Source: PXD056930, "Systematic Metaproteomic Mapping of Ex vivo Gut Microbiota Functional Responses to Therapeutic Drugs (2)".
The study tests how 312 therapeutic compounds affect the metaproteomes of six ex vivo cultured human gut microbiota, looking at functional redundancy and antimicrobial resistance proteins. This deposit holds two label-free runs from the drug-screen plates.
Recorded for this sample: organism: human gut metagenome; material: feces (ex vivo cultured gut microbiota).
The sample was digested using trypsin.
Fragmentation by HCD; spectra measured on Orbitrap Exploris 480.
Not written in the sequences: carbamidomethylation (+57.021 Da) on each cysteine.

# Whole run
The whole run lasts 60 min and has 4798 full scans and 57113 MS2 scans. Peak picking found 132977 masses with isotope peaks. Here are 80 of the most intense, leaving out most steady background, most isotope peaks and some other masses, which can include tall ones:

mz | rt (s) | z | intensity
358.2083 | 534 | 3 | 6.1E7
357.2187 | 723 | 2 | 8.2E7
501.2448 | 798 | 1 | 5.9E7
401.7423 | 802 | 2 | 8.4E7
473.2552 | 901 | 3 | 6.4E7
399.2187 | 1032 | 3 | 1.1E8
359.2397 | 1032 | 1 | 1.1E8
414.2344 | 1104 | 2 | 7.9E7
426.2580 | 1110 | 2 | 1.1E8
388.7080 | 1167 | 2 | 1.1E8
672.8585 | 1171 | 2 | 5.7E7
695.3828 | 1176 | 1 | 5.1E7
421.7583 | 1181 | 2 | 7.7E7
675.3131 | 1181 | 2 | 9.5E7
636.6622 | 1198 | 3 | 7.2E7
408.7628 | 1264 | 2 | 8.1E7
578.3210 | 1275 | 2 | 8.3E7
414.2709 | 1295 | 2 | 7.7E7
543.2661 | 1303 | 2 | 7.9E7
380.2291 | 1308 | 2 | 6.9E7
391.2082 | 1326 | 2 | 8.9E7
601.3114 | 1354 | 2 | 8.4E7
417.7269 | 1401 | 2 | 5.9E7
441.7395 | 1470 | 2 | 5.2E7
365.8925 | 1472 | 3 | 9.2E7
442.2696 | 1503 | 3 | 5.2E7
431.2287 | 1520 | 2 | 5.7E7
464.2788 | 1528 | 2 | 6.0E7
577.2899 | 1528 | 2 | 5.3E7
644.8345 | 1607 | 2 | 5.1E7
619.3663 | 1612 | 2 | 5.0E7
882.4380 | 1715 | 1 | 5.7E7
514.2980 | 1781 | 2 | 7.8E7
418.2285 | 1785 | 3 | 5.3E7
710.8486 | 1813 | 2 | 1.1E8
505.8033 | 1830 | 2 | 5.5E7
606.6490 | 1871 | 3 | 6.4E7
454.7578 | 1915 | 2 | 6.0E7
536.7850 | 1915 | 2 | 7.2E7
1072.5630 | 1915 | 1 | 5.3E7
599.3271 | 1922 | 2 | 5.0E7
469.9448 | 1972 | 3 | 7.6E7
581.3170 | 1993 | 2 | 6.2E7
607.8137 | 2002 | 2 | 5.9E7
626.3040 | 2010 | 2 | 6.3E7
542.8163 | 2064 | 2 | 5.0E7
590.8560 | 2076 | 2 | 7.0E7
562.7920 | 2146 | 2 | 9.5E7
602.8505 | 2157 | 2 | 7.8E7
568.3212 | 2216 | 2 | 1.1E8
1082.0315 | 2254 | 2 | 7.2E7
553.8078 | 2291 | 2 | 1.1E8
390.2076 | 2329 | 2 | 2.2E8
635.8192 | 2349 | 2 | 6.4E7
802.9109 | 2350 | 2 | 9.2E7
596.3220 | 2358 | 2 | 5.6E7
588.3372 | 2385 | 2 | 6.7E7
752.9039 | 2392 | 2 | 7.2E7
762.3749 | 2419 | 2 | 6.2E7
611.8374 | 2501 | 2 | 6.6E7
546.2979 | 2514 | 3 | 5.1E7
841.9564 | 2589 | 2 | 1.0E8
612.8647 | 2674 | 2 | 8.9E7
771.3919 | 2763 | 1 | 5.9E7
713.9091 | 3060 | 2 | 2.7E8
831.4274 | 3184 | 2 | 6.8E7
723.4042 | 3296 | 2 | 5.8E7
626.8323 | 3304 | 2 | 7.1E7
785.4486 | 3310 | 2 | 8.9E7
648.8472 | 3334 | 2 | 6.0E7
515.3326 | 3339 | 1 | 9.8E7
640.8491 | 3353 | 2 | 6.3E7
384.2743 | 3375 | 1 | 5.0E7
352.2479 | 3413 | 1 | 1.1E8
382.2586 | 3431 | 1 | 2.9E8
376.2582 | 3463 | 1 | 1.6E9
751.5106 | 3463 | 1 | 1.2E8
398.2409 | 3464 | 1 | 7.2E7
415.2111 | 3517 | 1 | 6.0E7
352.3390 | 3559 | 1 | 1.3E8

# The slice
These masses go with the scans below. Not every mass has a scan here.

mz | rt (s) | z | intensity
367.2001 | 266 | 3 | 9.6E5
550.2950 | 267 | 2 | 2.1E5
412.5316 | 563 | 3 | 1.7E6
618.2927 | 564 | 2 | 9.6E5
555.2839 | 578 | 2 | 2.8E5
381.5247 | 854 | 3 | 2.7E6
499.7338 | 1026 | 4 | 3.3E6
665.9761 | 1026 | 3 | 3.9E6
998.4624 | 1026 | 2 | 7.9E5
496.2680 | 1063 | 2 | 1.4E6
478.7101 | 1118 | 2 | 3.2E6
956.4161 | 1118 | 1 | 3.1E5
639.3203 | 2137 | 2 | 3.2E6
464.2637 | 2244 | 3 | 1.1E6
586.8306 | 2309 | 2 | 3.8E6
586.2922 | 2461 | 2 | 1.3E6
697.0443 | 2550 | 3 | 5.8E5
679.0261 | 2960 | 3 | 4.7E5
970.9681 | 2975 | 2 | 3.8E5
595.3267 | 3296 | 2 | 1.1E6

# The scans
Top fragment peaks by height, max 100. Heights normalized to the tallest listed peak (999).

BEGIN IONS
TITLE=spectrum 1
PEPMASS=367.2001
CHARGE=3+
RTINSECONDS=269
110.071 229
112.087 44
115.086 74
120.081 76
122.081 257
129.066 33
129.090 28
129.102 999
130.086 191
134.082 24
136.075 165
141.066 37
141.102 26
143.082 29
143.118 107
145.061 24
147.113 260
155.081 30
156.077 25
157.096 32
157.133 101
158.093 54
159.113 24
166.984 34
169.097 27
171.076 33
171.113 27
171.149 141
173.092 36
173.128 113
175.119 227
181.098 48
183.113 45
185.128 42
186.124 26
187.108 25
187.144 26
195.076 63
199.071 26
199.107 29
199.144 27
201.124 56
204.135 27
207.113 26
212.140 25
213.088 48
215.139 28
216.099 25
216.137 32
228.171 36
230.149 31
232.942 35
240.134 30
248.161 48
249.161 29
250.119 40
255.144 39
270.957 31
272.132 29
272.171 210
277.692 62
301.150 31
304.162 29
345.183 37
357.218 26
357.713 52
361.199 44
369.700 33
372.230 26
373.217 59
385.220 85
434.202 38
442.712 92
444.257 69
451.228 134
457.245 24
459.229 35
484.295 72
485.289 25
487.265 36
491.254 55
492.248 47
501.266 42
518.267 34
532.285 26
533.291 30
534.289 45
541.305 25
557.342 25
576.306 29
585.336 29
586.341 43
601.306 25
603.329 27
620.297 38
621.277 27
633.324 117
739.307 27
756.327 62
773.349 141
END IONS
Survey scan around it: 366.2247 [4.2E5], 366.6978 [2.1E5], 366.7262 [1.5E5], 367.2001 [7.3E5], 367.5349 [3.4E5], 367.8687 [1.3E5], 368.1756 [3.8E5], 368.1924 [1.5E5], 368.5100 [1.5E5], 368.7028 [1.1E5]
Best hit: VVKGDNNTPR [secure, 99%]
Matched peaks: 112.087 is immonium R-NH3; 158.093 is y1-NH3; 171.149 is a2; 175.119 is y1; 199.144 is b2; 255.144 is y2-NH3; 272.171 is y2; 301.150 is int KGD; 361.199 is prec-H2O+++; 373.217 is y3; 442.712 is y8-NH3++; 451.228 is y8++; 487.265 is y4; 492.248 is y9-NH3++; 601.306 is y5; 756.327 is y7-NH3; 773.349 is y7

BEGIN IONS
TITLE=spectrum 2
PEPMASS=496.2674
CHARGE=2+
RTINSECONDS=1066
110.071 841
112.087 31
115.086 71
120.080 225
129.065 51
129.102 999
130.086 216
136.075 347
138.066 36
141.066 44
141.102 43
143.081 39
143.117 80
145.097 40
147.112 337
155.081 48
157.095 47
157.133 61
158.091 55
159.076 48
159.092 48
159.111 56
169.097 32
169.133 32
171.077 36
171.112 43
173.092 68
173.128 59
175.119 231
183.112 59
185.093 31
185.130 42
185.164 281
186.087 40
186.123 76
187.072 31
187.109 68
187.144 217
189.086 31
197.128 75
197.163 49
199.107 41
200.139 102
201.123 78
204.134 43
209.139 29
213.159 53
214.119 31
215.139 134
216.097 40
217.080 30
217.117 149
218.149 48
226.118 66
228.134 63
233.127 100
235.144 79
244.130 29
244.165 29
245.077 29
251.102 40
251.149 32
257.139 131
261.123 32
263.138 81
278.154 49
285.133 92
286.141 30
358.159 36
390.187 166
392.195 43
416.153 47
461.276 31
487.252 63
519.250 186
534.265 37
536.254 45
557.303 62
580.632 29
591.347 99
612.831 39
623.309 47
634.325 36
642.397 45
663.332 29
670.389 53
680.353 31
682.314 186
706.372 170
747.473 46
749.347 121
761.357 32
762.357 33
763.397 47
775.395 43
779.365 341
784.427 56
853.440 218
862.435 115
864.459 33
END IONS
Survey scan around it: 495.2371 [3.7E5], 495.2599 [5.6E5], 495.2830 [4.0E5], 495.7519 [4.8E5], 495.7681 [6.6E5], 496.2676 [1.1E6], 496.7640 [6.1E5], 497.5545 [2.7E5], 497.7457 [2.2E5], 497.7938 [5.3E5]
Best hit: KLDEINMK at M+1 [probable, 90%]
Matched peaks: 129.102 is y1-H2O; 130.086 is y1-NH3; 147.112 is y1; 261.123 is y2-NH3; 278.154 is y2; 392.195 is y3; 487.252 is prec-NH3++; 634.325 is y5; 749.347 is y6; 862.435 is y7

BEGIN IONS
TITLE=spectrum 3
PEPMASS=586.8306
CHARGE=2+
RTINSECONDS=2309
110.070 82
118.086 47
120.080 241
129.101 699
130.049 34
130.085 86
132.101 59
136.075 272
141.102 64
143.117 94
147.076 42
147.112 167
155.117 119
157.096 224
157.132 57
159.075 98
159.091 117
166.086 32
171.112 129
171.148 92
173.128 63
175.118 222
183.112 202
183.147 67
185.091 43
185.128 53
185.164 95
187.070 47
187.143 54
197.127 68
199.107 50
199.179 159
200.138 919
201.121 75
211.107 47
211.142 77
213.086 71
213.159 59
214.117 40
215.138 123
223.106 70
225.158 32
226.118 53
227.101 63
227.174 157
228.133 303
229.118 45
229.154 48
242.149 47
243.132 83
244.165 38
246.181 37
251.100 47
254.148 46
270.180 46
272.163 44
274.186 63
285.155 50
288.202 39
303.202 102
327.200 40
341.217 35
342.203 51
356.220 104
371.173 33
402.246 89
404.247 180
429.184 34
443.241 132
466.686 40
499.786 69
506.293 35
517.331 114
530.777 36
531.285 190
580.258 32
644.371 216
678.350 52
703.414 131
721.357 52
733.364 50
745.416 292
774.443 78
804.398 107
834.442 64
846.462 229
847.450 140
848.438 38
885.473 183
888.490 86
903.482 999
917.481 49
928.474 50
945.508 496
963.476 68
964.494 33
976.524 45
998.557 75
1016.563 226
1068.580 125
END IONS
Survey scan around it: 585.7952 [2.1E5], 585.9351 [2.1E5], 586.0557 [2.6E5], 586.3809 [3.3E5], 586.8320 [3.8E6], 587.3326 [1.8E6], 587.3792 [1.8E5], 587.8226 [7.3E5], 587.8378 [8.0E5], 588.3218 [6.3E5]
Best hit: not identified

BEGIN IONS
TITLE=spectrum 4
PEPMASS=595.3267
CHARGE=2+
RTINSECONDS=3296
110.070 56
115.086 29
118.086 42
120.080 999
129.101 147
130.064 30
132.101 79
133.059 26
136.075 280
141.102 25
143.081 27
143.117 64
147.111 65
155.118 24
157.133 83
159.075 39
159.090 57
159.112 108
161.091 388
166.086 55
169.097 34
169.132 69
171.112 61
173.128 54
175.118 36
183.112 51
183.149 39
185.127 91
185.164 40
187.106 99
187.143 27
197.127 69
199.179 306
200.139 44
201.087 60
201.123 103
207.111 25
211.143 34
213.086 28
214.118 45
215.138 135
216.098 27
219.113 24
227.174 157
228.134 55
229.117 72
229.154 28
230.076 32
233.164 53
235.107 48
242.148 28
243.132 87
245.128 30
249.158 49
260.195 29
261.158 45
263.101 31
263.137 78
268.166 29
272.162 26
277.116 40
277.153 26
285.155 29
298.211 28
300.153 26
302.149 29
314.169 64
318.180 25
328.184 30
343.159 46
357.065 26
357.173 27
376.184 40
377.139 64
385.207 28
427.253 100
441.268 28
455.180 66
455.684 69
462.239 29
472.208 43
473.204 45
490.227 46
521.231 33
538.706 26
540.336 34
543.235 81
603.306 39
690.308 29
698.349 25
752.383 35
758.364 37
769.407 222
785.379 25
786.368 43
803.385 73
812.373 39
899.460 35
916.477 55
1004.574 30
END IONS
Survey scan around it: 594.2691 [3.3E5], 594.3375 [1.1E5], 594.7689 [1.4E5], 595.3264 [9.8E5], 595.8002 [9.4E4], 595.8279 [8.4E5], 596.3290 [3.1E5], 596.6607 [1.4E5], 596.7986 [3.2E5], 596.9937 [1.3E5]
Best hit: LIAELNDFLAA [secure, 99%]
Matched peaks: 120.080 is immonium F; 143.081 is y2-H2O; 161.091 is y2; 199.179 is a2; 227.174 is b2; 298.211 is b3; 314.169 is int IAE; 343.159 is int LND; 357.173 is int ELN; 376.184 is int DFL; 427.253 is b4; 490.227 is int LNDF; 540.336 is b5; 752.383 is b7-NH3; 769.407 is b7; 916.477 is b8

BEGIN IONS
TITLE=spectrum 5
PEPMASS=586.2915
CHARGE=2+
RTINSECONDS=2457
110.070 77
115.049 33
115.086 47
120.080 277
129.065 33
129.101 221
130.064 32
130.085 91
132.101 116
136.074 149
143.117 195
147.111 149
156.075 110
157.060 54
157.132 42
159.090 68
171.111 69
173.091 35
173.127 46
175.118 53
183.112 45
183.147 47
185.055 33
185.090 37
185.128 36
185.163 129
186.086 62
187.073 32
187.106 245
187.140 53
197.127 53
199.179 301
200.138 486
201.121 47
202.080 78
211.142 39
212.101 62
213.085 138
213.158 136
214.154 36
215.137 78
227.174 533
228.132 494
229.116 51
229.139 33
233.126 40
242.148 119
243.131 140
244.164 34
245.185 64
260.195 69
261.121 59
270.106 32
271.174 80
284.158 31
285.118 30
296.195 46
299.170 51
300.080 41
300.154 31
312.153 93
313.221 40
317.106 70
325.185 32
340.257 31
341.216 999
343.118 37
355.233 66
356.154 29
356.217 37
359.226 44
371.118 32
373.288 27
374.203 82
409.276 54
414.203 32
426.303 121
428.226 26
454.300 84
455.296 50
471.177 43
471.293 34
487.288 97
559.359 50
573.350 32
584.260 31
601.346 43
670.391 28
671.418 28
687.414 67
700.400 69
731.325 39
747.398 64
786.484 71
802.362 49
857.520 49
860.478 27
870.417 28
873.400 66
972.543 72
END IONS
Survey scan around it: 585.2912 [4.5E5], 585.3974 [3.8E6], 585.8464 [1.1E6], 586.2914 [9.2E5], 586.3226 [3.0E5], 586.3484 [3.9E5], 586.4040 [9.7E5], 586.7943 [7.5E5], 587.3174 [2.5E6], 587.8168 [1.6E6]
Best hit: AGGIAAFIDAEH [probable, 90%]
Matched peaks: 110.070 is immonium H; 120.080 is immonium F; 129.065 is b2; 156.075 is y1; 186.086 is b3; 271.174 is a4; 285.118 is y2; 299.170 is b4; 356.154 is y3; 471.177 is y4; 584.260 is y5; 731.325 is y6; 802.362 is y7; 873.400 is y8

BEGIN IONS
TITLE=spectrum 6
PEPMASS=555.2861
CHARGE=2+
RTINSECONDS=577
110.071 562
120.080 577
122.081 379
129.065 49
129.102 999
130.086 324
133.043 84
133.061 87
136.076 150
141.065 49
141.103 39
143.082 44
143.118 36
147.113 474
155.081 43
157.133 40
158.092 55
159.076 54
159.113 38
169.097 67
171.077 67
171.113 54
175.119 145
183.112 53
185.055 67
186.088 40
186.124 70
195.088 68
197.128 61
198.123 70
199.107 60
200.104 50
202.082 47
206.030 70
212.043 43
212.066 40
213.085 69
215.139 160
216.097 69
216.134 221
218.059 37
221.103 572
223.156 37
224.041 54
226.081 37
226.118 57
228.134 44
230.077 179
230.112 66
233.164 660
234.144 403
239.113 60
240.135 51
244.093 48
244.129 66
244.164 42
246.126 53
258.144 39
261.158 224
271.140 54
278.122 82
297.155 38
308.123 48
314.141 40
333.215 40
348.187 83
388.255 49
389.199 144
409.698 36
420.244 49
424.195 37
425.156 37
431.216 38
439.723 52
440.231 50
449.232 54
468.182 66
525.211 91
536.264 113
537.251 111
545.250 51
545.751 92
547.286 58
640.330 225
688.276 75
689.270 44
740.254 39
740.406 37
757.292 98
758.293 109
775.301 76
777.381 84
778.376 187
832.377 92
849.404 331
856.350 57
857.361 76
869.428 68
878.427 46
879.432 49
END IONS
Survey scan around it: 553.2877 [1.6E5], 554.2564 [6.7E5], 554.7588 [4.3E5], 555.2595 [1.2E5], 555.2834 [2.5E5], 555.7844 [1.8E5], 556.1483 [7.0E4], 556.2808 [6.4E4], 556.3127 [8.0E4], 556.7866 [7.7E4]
Best hit: FIANQSTSKN [favoured, 80%]; or anything else [outside chance, 20%]
Matched peaks: 120.080 is immonium F; 133.061 is y1; 233.164 is a2; 244.129 is y2-NH3; 261.158 is b2; 348.187 is y3; 431.216 is y4-H2O; 449.232 is y4; 536.264 is y5; 778.376 is y7; 832.377 is b8-NH3; 849.404 is b8

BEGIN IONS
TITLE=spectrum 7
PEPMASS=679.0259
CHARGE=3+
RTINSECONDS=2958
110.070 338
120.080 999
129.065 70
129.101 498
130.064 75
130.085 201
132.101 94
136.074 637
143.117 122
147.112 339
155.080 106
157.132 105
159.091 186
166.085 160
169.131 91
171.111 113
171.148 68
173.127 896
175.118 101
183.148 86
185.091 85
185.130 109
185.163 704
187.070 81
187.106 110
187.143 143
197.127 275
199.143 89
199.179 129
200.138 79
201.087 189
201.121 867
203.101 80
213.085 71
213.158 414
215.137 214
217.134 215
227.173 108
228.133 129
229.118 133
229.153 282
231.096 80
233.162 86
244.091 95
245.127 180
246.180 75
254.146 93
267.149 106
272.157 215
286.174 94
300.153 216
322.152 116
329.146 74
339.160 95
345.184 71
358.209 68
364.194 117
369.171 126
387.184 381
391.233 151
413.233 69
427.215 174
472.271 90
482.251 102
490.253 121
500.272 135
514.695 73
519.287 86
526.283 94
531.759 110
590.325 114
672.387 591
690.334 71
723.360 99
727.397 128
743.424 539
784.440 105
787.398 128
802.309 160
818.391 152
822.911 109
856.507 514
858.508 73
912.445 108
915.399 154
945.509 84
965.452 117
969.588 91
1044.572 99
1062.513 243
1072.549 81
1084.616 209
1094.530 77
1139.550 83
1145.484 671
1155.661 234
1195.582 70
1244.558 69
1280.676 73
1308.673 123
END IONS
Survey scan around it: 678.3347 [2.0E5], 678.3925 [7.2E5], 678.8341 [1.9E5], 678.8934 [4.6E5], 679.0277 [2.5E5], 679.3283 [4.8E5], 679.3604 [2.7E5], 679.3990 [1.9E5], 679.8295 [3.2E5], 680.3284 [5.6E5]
Best hit: [Gln->pyro-Glu]-QINEEIIRDTIHAGAPFK [secure, 99%]
Matched peaks: 110.070 is immonium H; 120.080 is immonium F; 129.101 is y1-H2O; 130.085 is y1-NH3; 147.112 is y1; 197.127 is a2; 339.160 is b3; 364.194 is y7++; 391.233 is y3; 490.253 is b8++; 519.287 is y5; 590.325 is y6; 723.360 is b12++; 727.397 is y7; 784.440 is y14++; 787.398 is b14++; 822.911 is b15++; 1094.530 is b9; 1195.582 is b10; 1280.676 is a11; 1308.673 is b11

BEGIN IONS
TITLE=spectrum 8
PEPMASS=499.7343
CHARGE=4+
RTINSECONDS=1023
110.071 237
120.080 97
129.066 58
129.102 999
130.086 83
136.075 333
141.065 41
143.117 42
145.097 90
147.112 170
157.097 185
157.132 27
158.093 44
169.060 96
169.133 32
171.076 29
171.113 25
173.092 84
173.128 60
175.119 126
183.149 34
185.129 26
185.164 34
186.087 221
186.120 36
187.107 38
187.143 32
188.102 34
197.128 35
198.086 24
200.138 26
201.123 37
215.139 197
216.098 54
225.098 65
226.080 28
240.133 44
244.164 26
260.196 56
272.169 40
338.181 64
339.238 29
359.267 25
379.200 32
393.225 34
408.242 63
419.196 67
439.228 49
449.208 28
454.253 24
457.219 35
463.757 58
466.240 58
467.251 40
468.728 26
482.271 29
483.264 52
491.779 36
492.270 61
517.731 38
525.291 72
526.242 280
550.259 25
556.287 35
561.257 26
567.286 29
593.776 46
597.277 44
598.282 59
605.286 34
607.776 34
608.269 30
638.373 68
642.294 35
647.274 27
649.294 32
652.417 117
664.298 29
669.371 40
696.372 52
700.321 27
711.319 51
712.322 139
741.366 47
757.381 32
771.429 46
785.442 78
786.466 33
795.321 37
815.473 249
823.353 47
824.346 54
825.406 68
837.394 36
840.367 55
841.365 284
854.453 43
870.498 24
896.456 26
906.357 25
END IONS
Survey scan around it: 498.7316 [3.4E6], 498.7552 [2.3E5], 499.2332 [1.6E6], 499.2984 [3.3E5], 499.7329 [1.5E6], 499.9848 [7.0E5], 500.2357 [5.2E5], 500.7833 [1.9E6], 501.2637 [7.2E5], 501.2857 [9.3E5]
Best hit: KQGVDGDHVDYTNQSHPV [probable, 90%]
Matched peaks: 110.071 is immonium H; 120.080 is b2-H2O++; 136.075 is immonium Y; 197.128 is y2-H2O; 215.139 is y2; 240.133 is b2-NH3; 419.196 is b8++; 439.228 is y4; 468.728 is b9++; 517.731 is b10-NH3++; 526.242 is b10++; 550.259 is y5-NH3; 567.286 is y5; 607.776 is b11++; 649.294 is b12-H2O++; 664.298 is y6-NH3; 700.321 is b7; 837.394 is b8

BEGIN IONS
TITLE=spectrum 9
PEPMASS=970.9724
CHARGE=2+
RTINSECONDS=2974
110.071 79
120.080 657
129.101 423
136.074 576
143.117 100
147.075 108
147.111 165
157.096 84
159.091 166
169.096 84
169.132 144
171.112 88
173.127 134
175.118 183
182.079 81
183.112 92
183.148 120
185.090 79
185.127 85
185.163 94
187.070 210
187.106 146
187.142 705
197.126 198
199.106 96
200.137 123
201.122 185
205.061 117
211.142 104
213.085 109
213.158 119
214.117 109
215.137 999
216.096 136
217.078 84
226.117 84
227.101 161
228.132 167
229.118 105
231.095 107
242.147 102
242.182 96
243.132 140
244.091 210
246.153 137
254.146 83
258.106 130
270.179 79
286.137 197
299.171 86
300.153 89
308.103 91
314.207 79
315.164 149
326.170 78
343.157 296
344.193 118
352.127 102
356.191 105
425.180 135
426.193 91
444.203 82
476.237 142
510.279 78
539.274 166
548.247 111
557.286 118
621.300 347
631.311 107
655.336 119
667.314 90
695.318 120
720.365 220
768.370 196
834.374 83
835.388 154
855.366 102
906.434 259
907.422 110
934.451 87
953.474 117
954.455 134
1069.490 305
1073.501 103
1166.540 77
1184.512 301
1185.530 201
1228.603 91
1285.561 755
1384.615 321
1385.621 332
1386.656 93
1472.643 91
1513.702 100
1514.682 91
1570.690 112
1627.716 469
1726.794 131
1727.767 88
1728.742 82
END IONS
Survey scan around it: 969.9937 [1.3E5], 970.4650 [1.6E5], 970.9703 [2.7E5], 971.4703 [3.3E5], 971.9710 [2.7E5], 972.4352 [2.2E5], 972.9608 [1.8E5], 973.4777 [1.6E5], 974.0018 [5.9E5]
Best hit: TLVGGEVTDYADMLTEAR [secure, 99%]
Matched peaks: 136.074 is immonium Y; 175.118 is y1; 187.142 is a2; 197.126 is b2-H2O; 214.117 is int VGG; 215.137 is b2; 244.091 is int GGE; 246.153 is y2; 270.179 is int LVG; 286.137 is int GEV; 314.207 is b3; 343.157 is int VGGE; 476.237 is y4; 539.274 is b6-H2O; 557.286 is b6; 720.365 is y6; 835.388 is y7; 855.366 is y16-NH3++; 906.434 is y8; 1069.490 is y9; 1184.512 is y10; 1285.561 is y11; 1384.615 is y12; 1385.621 is y12 13C; 1513.702 is y13; 1570.690 is y14; 1627.716 is y15; 1726.794 is y16

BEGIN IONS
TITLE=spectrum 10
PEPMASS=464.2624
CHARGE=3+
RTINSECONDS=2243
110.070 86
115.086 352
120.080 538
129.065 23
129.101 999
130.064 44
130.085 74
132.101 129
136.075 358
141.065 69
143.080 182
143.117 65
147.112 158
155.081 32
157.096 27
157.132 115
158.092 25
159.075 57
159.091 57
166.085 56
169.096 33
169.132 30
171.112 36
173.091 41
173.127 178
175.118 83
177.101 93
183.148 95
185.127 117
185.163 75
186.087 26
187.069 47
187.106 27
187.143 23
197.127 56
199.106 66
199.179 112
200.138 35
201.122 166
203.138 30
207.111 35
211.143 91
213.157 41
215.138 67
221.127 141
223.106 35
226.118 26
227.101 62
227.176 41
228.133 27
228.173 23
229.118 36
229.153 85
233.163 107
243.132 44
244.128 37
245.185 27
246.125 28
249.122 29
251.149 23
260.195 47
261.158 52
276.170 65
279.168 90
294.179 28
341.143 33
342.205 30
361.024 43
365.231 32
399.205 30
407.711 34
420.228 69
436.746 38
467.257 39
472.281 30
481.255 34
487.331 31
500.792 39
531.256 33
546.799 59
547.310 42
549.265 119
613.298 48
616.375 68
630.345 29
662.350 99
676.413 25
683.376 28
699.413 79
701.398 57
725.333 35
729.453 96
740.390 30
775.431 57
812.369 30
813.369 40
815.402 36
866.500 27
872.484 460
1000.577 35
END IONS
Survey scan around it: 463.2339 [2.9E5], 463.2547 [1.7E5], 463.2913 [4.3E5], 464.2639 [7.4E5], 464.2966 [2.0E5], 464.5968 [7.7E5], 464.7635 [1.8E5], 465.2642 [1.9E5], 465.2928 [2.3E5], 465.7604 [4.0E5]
Best hit: AATFKPLIECLK [secure, 99%]
Matched peaks: 115.086 is a2; 120.080 is immonium F; 129.101 is y1-H2O; 130.085 is y1-NH3; 143.080 is b2; 147.112 is y1; 226.118 is b3-H2O; 244.128 is b3; 260.195 is y2; 420.228 is y3; 436.746 is y7++; 500.792 is y8++; 531.256 is y4-H2O; 549.265 is y4; 613.298 is int PLIEC; 662.350 is y5; 775.431 is y6; 872.484 is y7; 1000.577 is y8

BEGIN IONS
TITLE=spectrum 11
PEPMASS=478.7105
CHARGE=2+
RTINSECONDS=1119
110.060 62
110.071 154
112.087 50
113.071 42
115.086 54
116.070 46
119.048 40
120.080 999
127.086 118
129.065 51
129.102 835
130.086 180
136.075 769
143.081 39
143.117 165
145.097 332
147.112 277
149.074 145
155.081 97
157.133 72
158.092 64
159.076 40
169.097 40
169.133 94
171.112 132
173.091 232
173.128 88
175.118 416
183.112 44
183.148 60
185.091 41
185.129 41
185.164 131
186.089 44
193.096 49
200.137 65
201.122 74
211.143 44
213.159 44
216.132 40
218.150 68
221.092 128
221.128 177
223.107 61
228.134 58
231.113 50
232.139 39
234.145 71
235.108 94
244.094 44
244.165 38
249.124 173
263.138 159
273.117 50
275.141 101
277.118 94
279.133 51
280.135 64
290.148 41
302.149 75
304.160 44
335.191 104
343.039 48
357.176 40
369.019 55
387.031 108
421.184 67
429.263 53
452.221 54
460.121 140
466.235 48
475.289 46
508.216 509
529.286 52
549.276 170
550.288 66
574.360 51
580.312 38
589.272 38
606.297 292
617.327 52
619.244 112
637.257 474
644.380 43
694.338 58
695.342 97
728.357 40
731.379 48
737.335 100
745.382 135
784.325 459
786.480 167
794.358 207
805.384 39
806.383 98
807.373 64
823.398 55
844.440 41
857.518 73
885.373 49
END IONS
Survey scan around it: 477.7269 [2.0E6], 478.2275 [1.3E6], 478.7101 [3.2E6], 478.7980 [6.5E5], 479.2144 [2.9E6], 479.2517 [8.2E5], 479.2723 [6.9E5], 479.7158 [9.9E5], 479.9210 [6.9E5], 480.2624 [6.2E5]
Best hit: ATFESMDR [secure, 99%]
Matched peaks: 112.087 is immonium R-NH3; 120.080 is immonium F; 145.097 is a2; 155.081 is b2-H2O; 158.092 is y1-NH3; 173.091 is b2; 175.118 is y1; 273.117 is y2-NH3; 290.148 is y2; 302.149 is b3-H2O; 421.184 is y3; 508.216 is y4; 619.244 is y5-H2O; 637.257 is y5; 784.325 is y6; 885.373 is y7

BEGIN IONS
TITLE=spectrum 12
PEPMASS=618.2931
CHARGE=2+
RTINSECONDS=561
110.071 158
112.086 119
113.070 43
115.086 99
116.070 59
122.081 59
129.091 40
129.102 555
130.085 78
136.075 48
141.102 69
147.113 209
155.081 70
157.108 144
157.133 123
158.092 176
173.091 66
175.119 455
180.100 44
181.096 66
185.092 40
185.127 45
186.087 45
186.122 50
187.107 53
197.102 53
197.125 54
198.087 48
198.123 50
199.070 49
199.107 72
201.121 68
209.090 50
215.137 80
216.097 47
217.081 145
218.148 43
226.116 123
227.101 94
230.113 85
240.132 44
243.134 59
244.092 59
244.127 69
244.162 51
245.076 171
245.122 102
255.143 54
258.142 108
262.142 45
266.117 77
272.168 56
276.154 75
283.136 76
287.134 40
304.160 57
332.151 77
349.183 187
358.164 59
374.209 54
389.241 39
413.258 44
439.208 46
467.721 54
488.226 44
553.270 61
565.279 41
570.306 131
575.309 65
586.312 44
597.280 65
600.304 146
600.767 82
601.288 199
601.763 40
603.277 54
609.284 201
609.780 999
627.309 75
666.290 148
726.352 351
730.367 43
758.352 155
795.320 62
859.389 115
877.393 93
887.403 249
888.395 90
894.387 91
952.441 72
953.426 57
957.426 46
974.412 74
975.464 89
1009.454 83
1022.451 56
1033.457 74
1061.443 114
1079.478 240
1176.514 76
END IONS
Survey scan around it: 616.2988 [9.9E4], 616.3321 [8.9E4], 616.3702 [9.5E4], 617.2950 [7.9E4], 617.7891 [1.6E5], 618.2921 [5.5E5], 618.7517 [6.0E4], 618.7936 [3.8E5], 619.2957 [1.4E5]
Best hit: RGQVEGMESSR [secure, 99%]
Matched peaks: 112.086 is immonium R-NH3; 157.108 is y1-H2O; 158.092 is y1-NH3; 175.119 is y1; 197.102 is b2-NH3; 245.122 is y2-NH3; 332.151 is y3-NH3; 349.183 is y3; 553.270 is b5-NH3; 570.306 is b5; 609.284 is prec-H2O++; 609.780 is prec-NH3++; 627.309 is b6; 666.290 is y6; 730.367 is a7; 758.352 is b7; 795.320 is y7; 887.403 is b8; 894.387 is y8; 957.426 is b9-NH3; 1022.451 is y9; 1079.478 is y10

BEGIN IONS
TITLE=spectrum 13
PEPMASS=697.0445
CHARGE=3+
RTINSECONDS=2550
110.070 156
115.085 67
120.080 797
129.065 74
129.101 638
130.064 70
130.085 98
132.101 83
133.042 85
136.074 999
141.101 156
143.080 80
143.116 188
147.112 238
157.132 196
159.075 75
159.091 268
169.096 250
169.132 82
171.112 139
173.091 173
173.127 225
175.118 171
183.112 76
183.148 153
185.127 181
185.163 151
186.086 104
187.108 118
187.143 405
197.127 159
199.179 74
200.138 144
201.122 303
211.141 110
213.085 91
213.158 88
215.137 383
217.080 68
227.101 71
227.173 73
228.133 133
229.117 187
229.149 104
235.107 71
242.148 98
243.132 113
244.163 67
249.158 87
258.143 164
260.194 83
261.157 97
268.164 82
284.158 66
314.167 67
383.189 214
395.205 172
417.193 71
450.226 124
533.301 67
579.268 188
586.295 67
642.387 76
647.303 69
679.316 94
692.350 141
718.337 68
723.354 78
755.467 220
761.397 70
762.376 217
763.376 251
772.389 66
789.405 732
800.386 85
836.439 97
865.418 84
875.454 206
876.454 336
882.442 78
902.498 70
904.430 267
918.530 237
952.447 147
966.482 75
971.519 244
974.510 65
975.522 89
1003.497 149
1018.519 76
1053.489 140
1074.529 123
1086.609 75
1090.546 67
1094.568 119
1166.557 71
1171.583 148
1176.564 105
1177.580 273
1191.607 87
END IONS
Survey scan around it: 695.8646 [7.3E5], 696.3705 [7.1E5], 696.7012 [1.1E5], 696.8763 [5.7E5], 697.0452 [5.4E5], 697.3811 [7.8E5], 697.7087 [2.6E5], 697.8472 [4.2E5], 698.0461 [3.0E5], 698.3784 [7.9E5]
Best hit: KITELGIYPAVDPLESTSR [secure, 99%]
Matched peaks: 136.074 is immonium Y; 175.118 is y1; 268.164 is int PAV; 383.189 is int PAVD; 395.205 is y7++; 450.226 is y4; 579.268 is y5; 586.295 is y11++; 692.350 is y6; 755.467 is b7; 789.405 is y7; 904.430 is y8; 918.530 is b8; 1003.497 is y9; 1074.529 is y10; 1086.609 is b10; 1171.583 is y11

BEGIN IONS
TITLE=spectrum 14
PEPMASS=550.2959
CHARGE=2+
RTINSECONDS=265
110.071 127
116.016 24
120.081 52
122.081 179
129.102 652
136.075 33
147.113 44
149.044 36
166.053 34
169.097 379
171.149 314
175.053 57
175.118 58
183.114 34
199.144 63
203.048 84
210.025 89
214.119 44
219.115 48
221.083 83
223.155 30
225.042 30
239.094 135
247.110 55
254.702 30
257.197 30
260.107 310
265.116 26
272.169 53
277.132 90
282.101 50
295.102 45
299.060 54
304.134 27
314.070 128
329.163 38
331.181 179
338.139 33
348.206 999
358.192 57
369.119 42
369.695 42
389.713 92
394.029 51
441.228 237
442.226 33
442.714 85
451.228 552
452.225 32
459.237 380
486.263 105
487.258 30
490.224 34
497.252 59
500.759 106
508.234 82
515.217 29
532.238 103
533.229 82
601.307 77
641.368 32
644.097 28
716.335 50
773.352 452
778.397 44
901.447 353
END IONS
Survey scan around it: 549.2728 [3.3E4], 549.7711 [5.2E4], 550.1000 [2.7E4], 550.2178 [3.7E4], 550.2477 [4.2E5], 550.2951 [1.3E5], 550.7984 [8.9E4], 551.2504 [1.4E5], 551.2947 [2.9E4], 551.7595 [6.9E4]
The same neutral mass as scan 1, in a different charge state and at about the same time. The peaks in common include scan 1's b2, y1, y2, y4, y5, y7 and y8++.
Best hit: VVKGDNNTPR [secure, 99%]
Matched peaks: 171.149 is a2; 175.118 is y1; 199.144 is b2; 272.169 is y2; 442.226 is y8-H2O++; 442.714 is y8-NH3++; 451.228 is y8++; 487.258 is y4; 500.759 is y9++; 601.307 is y5; 716.335 is y6; 773.352 is y7; 901.447 is y8

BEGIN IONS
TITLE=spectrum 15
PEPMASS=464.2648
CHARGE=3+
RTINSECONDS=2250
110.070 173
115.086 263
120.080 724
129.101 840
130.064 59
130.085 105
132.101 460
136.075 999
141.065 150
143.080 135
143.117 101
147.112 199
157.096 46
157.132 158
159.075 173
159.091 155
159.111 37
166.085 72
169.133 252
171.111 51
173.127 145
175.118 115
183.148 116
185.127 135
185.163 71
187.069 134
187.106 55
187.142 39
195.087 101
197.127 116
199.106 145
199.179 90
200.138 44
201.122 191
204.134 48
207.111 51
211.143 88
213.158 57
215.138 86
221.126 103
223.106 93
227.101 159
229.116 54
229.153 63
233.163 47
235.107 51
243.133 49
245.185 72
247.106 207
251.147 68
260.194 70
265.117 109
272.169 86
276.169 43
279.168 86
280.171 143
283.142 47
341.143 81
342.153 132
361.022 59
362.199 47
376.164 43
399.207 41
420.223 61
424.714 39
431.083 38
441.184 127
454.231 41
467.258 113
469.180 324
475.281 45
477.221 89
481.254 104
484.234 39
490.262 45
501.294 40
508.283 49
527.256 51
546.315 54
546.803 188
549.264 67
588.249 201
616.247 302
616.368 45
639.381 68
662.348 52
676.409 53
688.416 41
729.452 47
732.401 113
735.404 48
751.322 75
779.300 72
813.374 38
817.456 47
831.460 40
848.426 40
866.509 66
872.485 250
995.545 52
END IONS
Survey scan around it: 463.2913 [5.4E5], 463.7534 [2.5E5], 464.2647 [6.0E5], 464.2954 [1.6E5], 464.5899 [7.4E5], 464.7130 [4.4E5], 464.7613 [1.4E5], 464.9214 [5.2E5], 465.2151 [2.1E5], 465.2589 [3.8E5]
The same precursor as scan 10 and at about the same time. The peaks in common include scan 10's b2, y1, y2, y3, y4, y5 and y7.
Best hit: AATFKPLIECLK [secure, 99%]
Matched peaks: 115.086 is a2; 120.080 is immonium F; 129.101 is y1-H2O; 130.085 is y1-NH3; 143.080 is b2; 147.112 is y1; 260.194 is y2; 420.223 is y3; 549.264 is y4; 662.348 is y5; 872.485 is y7

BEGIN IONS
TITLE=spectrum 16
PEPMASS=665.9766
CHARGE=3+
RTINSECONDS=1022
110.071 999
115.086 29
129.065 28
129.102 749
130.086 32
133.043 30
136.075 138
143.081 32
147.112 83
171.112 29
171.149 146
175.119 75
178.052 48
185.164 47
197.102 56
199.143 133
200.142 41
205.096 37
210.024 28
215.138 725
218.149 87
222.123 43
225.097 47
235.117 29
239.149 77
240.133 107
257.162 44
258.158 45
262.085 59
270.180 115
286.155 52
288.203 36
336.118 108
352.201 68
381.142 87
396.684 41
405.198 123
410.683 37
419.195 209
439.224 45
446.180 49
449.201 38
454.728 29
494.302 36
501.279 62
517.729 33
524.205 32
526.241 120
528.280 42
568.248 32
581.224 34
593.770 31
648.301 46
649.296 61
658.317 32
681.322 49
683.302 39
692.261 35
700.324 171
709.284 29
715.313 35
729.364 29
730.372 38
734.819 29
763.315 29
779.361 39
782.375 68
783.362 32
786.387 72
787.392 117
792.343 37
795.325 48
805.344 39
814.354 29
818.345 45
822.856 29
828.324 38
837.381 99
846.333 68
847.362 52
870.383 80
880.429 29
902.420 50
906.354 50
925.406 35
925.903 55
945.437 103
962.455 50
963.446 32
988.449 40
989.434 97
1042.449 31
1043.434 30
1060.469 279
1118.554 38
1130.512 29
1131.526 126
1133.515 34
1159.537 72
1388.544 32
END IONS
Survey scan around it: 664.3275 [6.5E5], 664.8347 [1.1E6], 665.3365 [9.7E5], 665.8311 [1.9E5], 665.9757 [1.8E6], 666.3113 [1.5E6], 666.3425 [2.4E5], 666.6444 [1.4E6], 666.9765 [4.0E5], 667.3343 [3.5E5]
The same neutral mass as scan 8, in a different charge state and at about the same time. Recurring here: that scan's b7, b8, b8++, b10++, y2 and y4.
Best hit: KQGVDGDHVDYTNQSHPV [secure, 99%]
Matched peaks: 110.071 is immonium H; 136.075 is immonium Y; 197.102 is int SH-CO; 215.138 is y2; 225.097 is int SH; 235.117 is int HP; 239.149 is b2-H2O; 240.133 is b2-NH3; 257.162 is b2; 352.201 is y3; 410.683 is b8-NH3++; 419.195 is b8++; 439.224 is y4; 517.729 is b10-NH3++; 526.241 is b10++; 528.280 is b5; 649.296 is b12-H2O++; 681.322 is y6; 683.302 is b7-NH3; 700.324 is b7; 715.313 is b13++; 734.819 is y13++; 779.361 is b14++; 782.375 is y7; 792.343 is y14++; 814.354 is b15-NH3++; 822.856 is b15++; 837.381 is b8; 870.383 is y16++; 925.406 is y17-H2O++; 925.903 is y17-NH3++; 945.437 is y8; 1042.449 is y9-H2O; 1043.434 is y9-NH3; 1060.469 is y9; 1159.537 is y10

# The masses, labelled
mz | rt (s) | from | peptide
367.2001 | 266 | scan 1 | VVKGDNNTPR
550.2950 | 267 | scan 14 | VVKGDNNTPR
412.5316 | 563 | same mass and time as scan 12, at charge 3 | RGQVEGMESSR
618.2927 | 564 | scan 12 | RGQVEGMESSR
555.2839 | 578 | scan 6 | FIANQSTSKN (uncertain)
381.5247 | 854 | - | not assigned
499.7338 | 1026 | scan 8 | KQGVDGDHVDYTNQSHPV
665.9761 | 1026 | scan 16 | KQGVDGDHVDYTNQSHPV
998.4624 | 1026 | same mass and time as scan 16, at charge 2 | KQGVDGDHVDYTNQSHPV
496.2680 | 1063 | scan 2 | KLDEINMK at M+1
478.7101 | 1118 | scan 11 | ATFESMDR
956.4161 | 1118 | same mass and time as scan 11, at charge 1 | ATFESMDR
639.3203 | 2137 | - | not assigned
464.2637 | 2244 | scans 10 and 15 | AATFKPLIECLK
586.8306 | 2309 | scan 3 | not assigned
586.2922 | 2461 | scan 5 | AGGIAAFIDAEH
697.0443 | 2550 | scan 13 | KITELGIYPAVDPLESTSR
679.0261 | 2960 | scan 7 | [Gln->pyro-Glu]-QINEEIIRDTIHAGAPFK
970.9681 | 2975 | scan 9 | TLVGGEVTDYADMLTEAR
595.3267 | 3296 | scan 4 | LIAELNDFLAA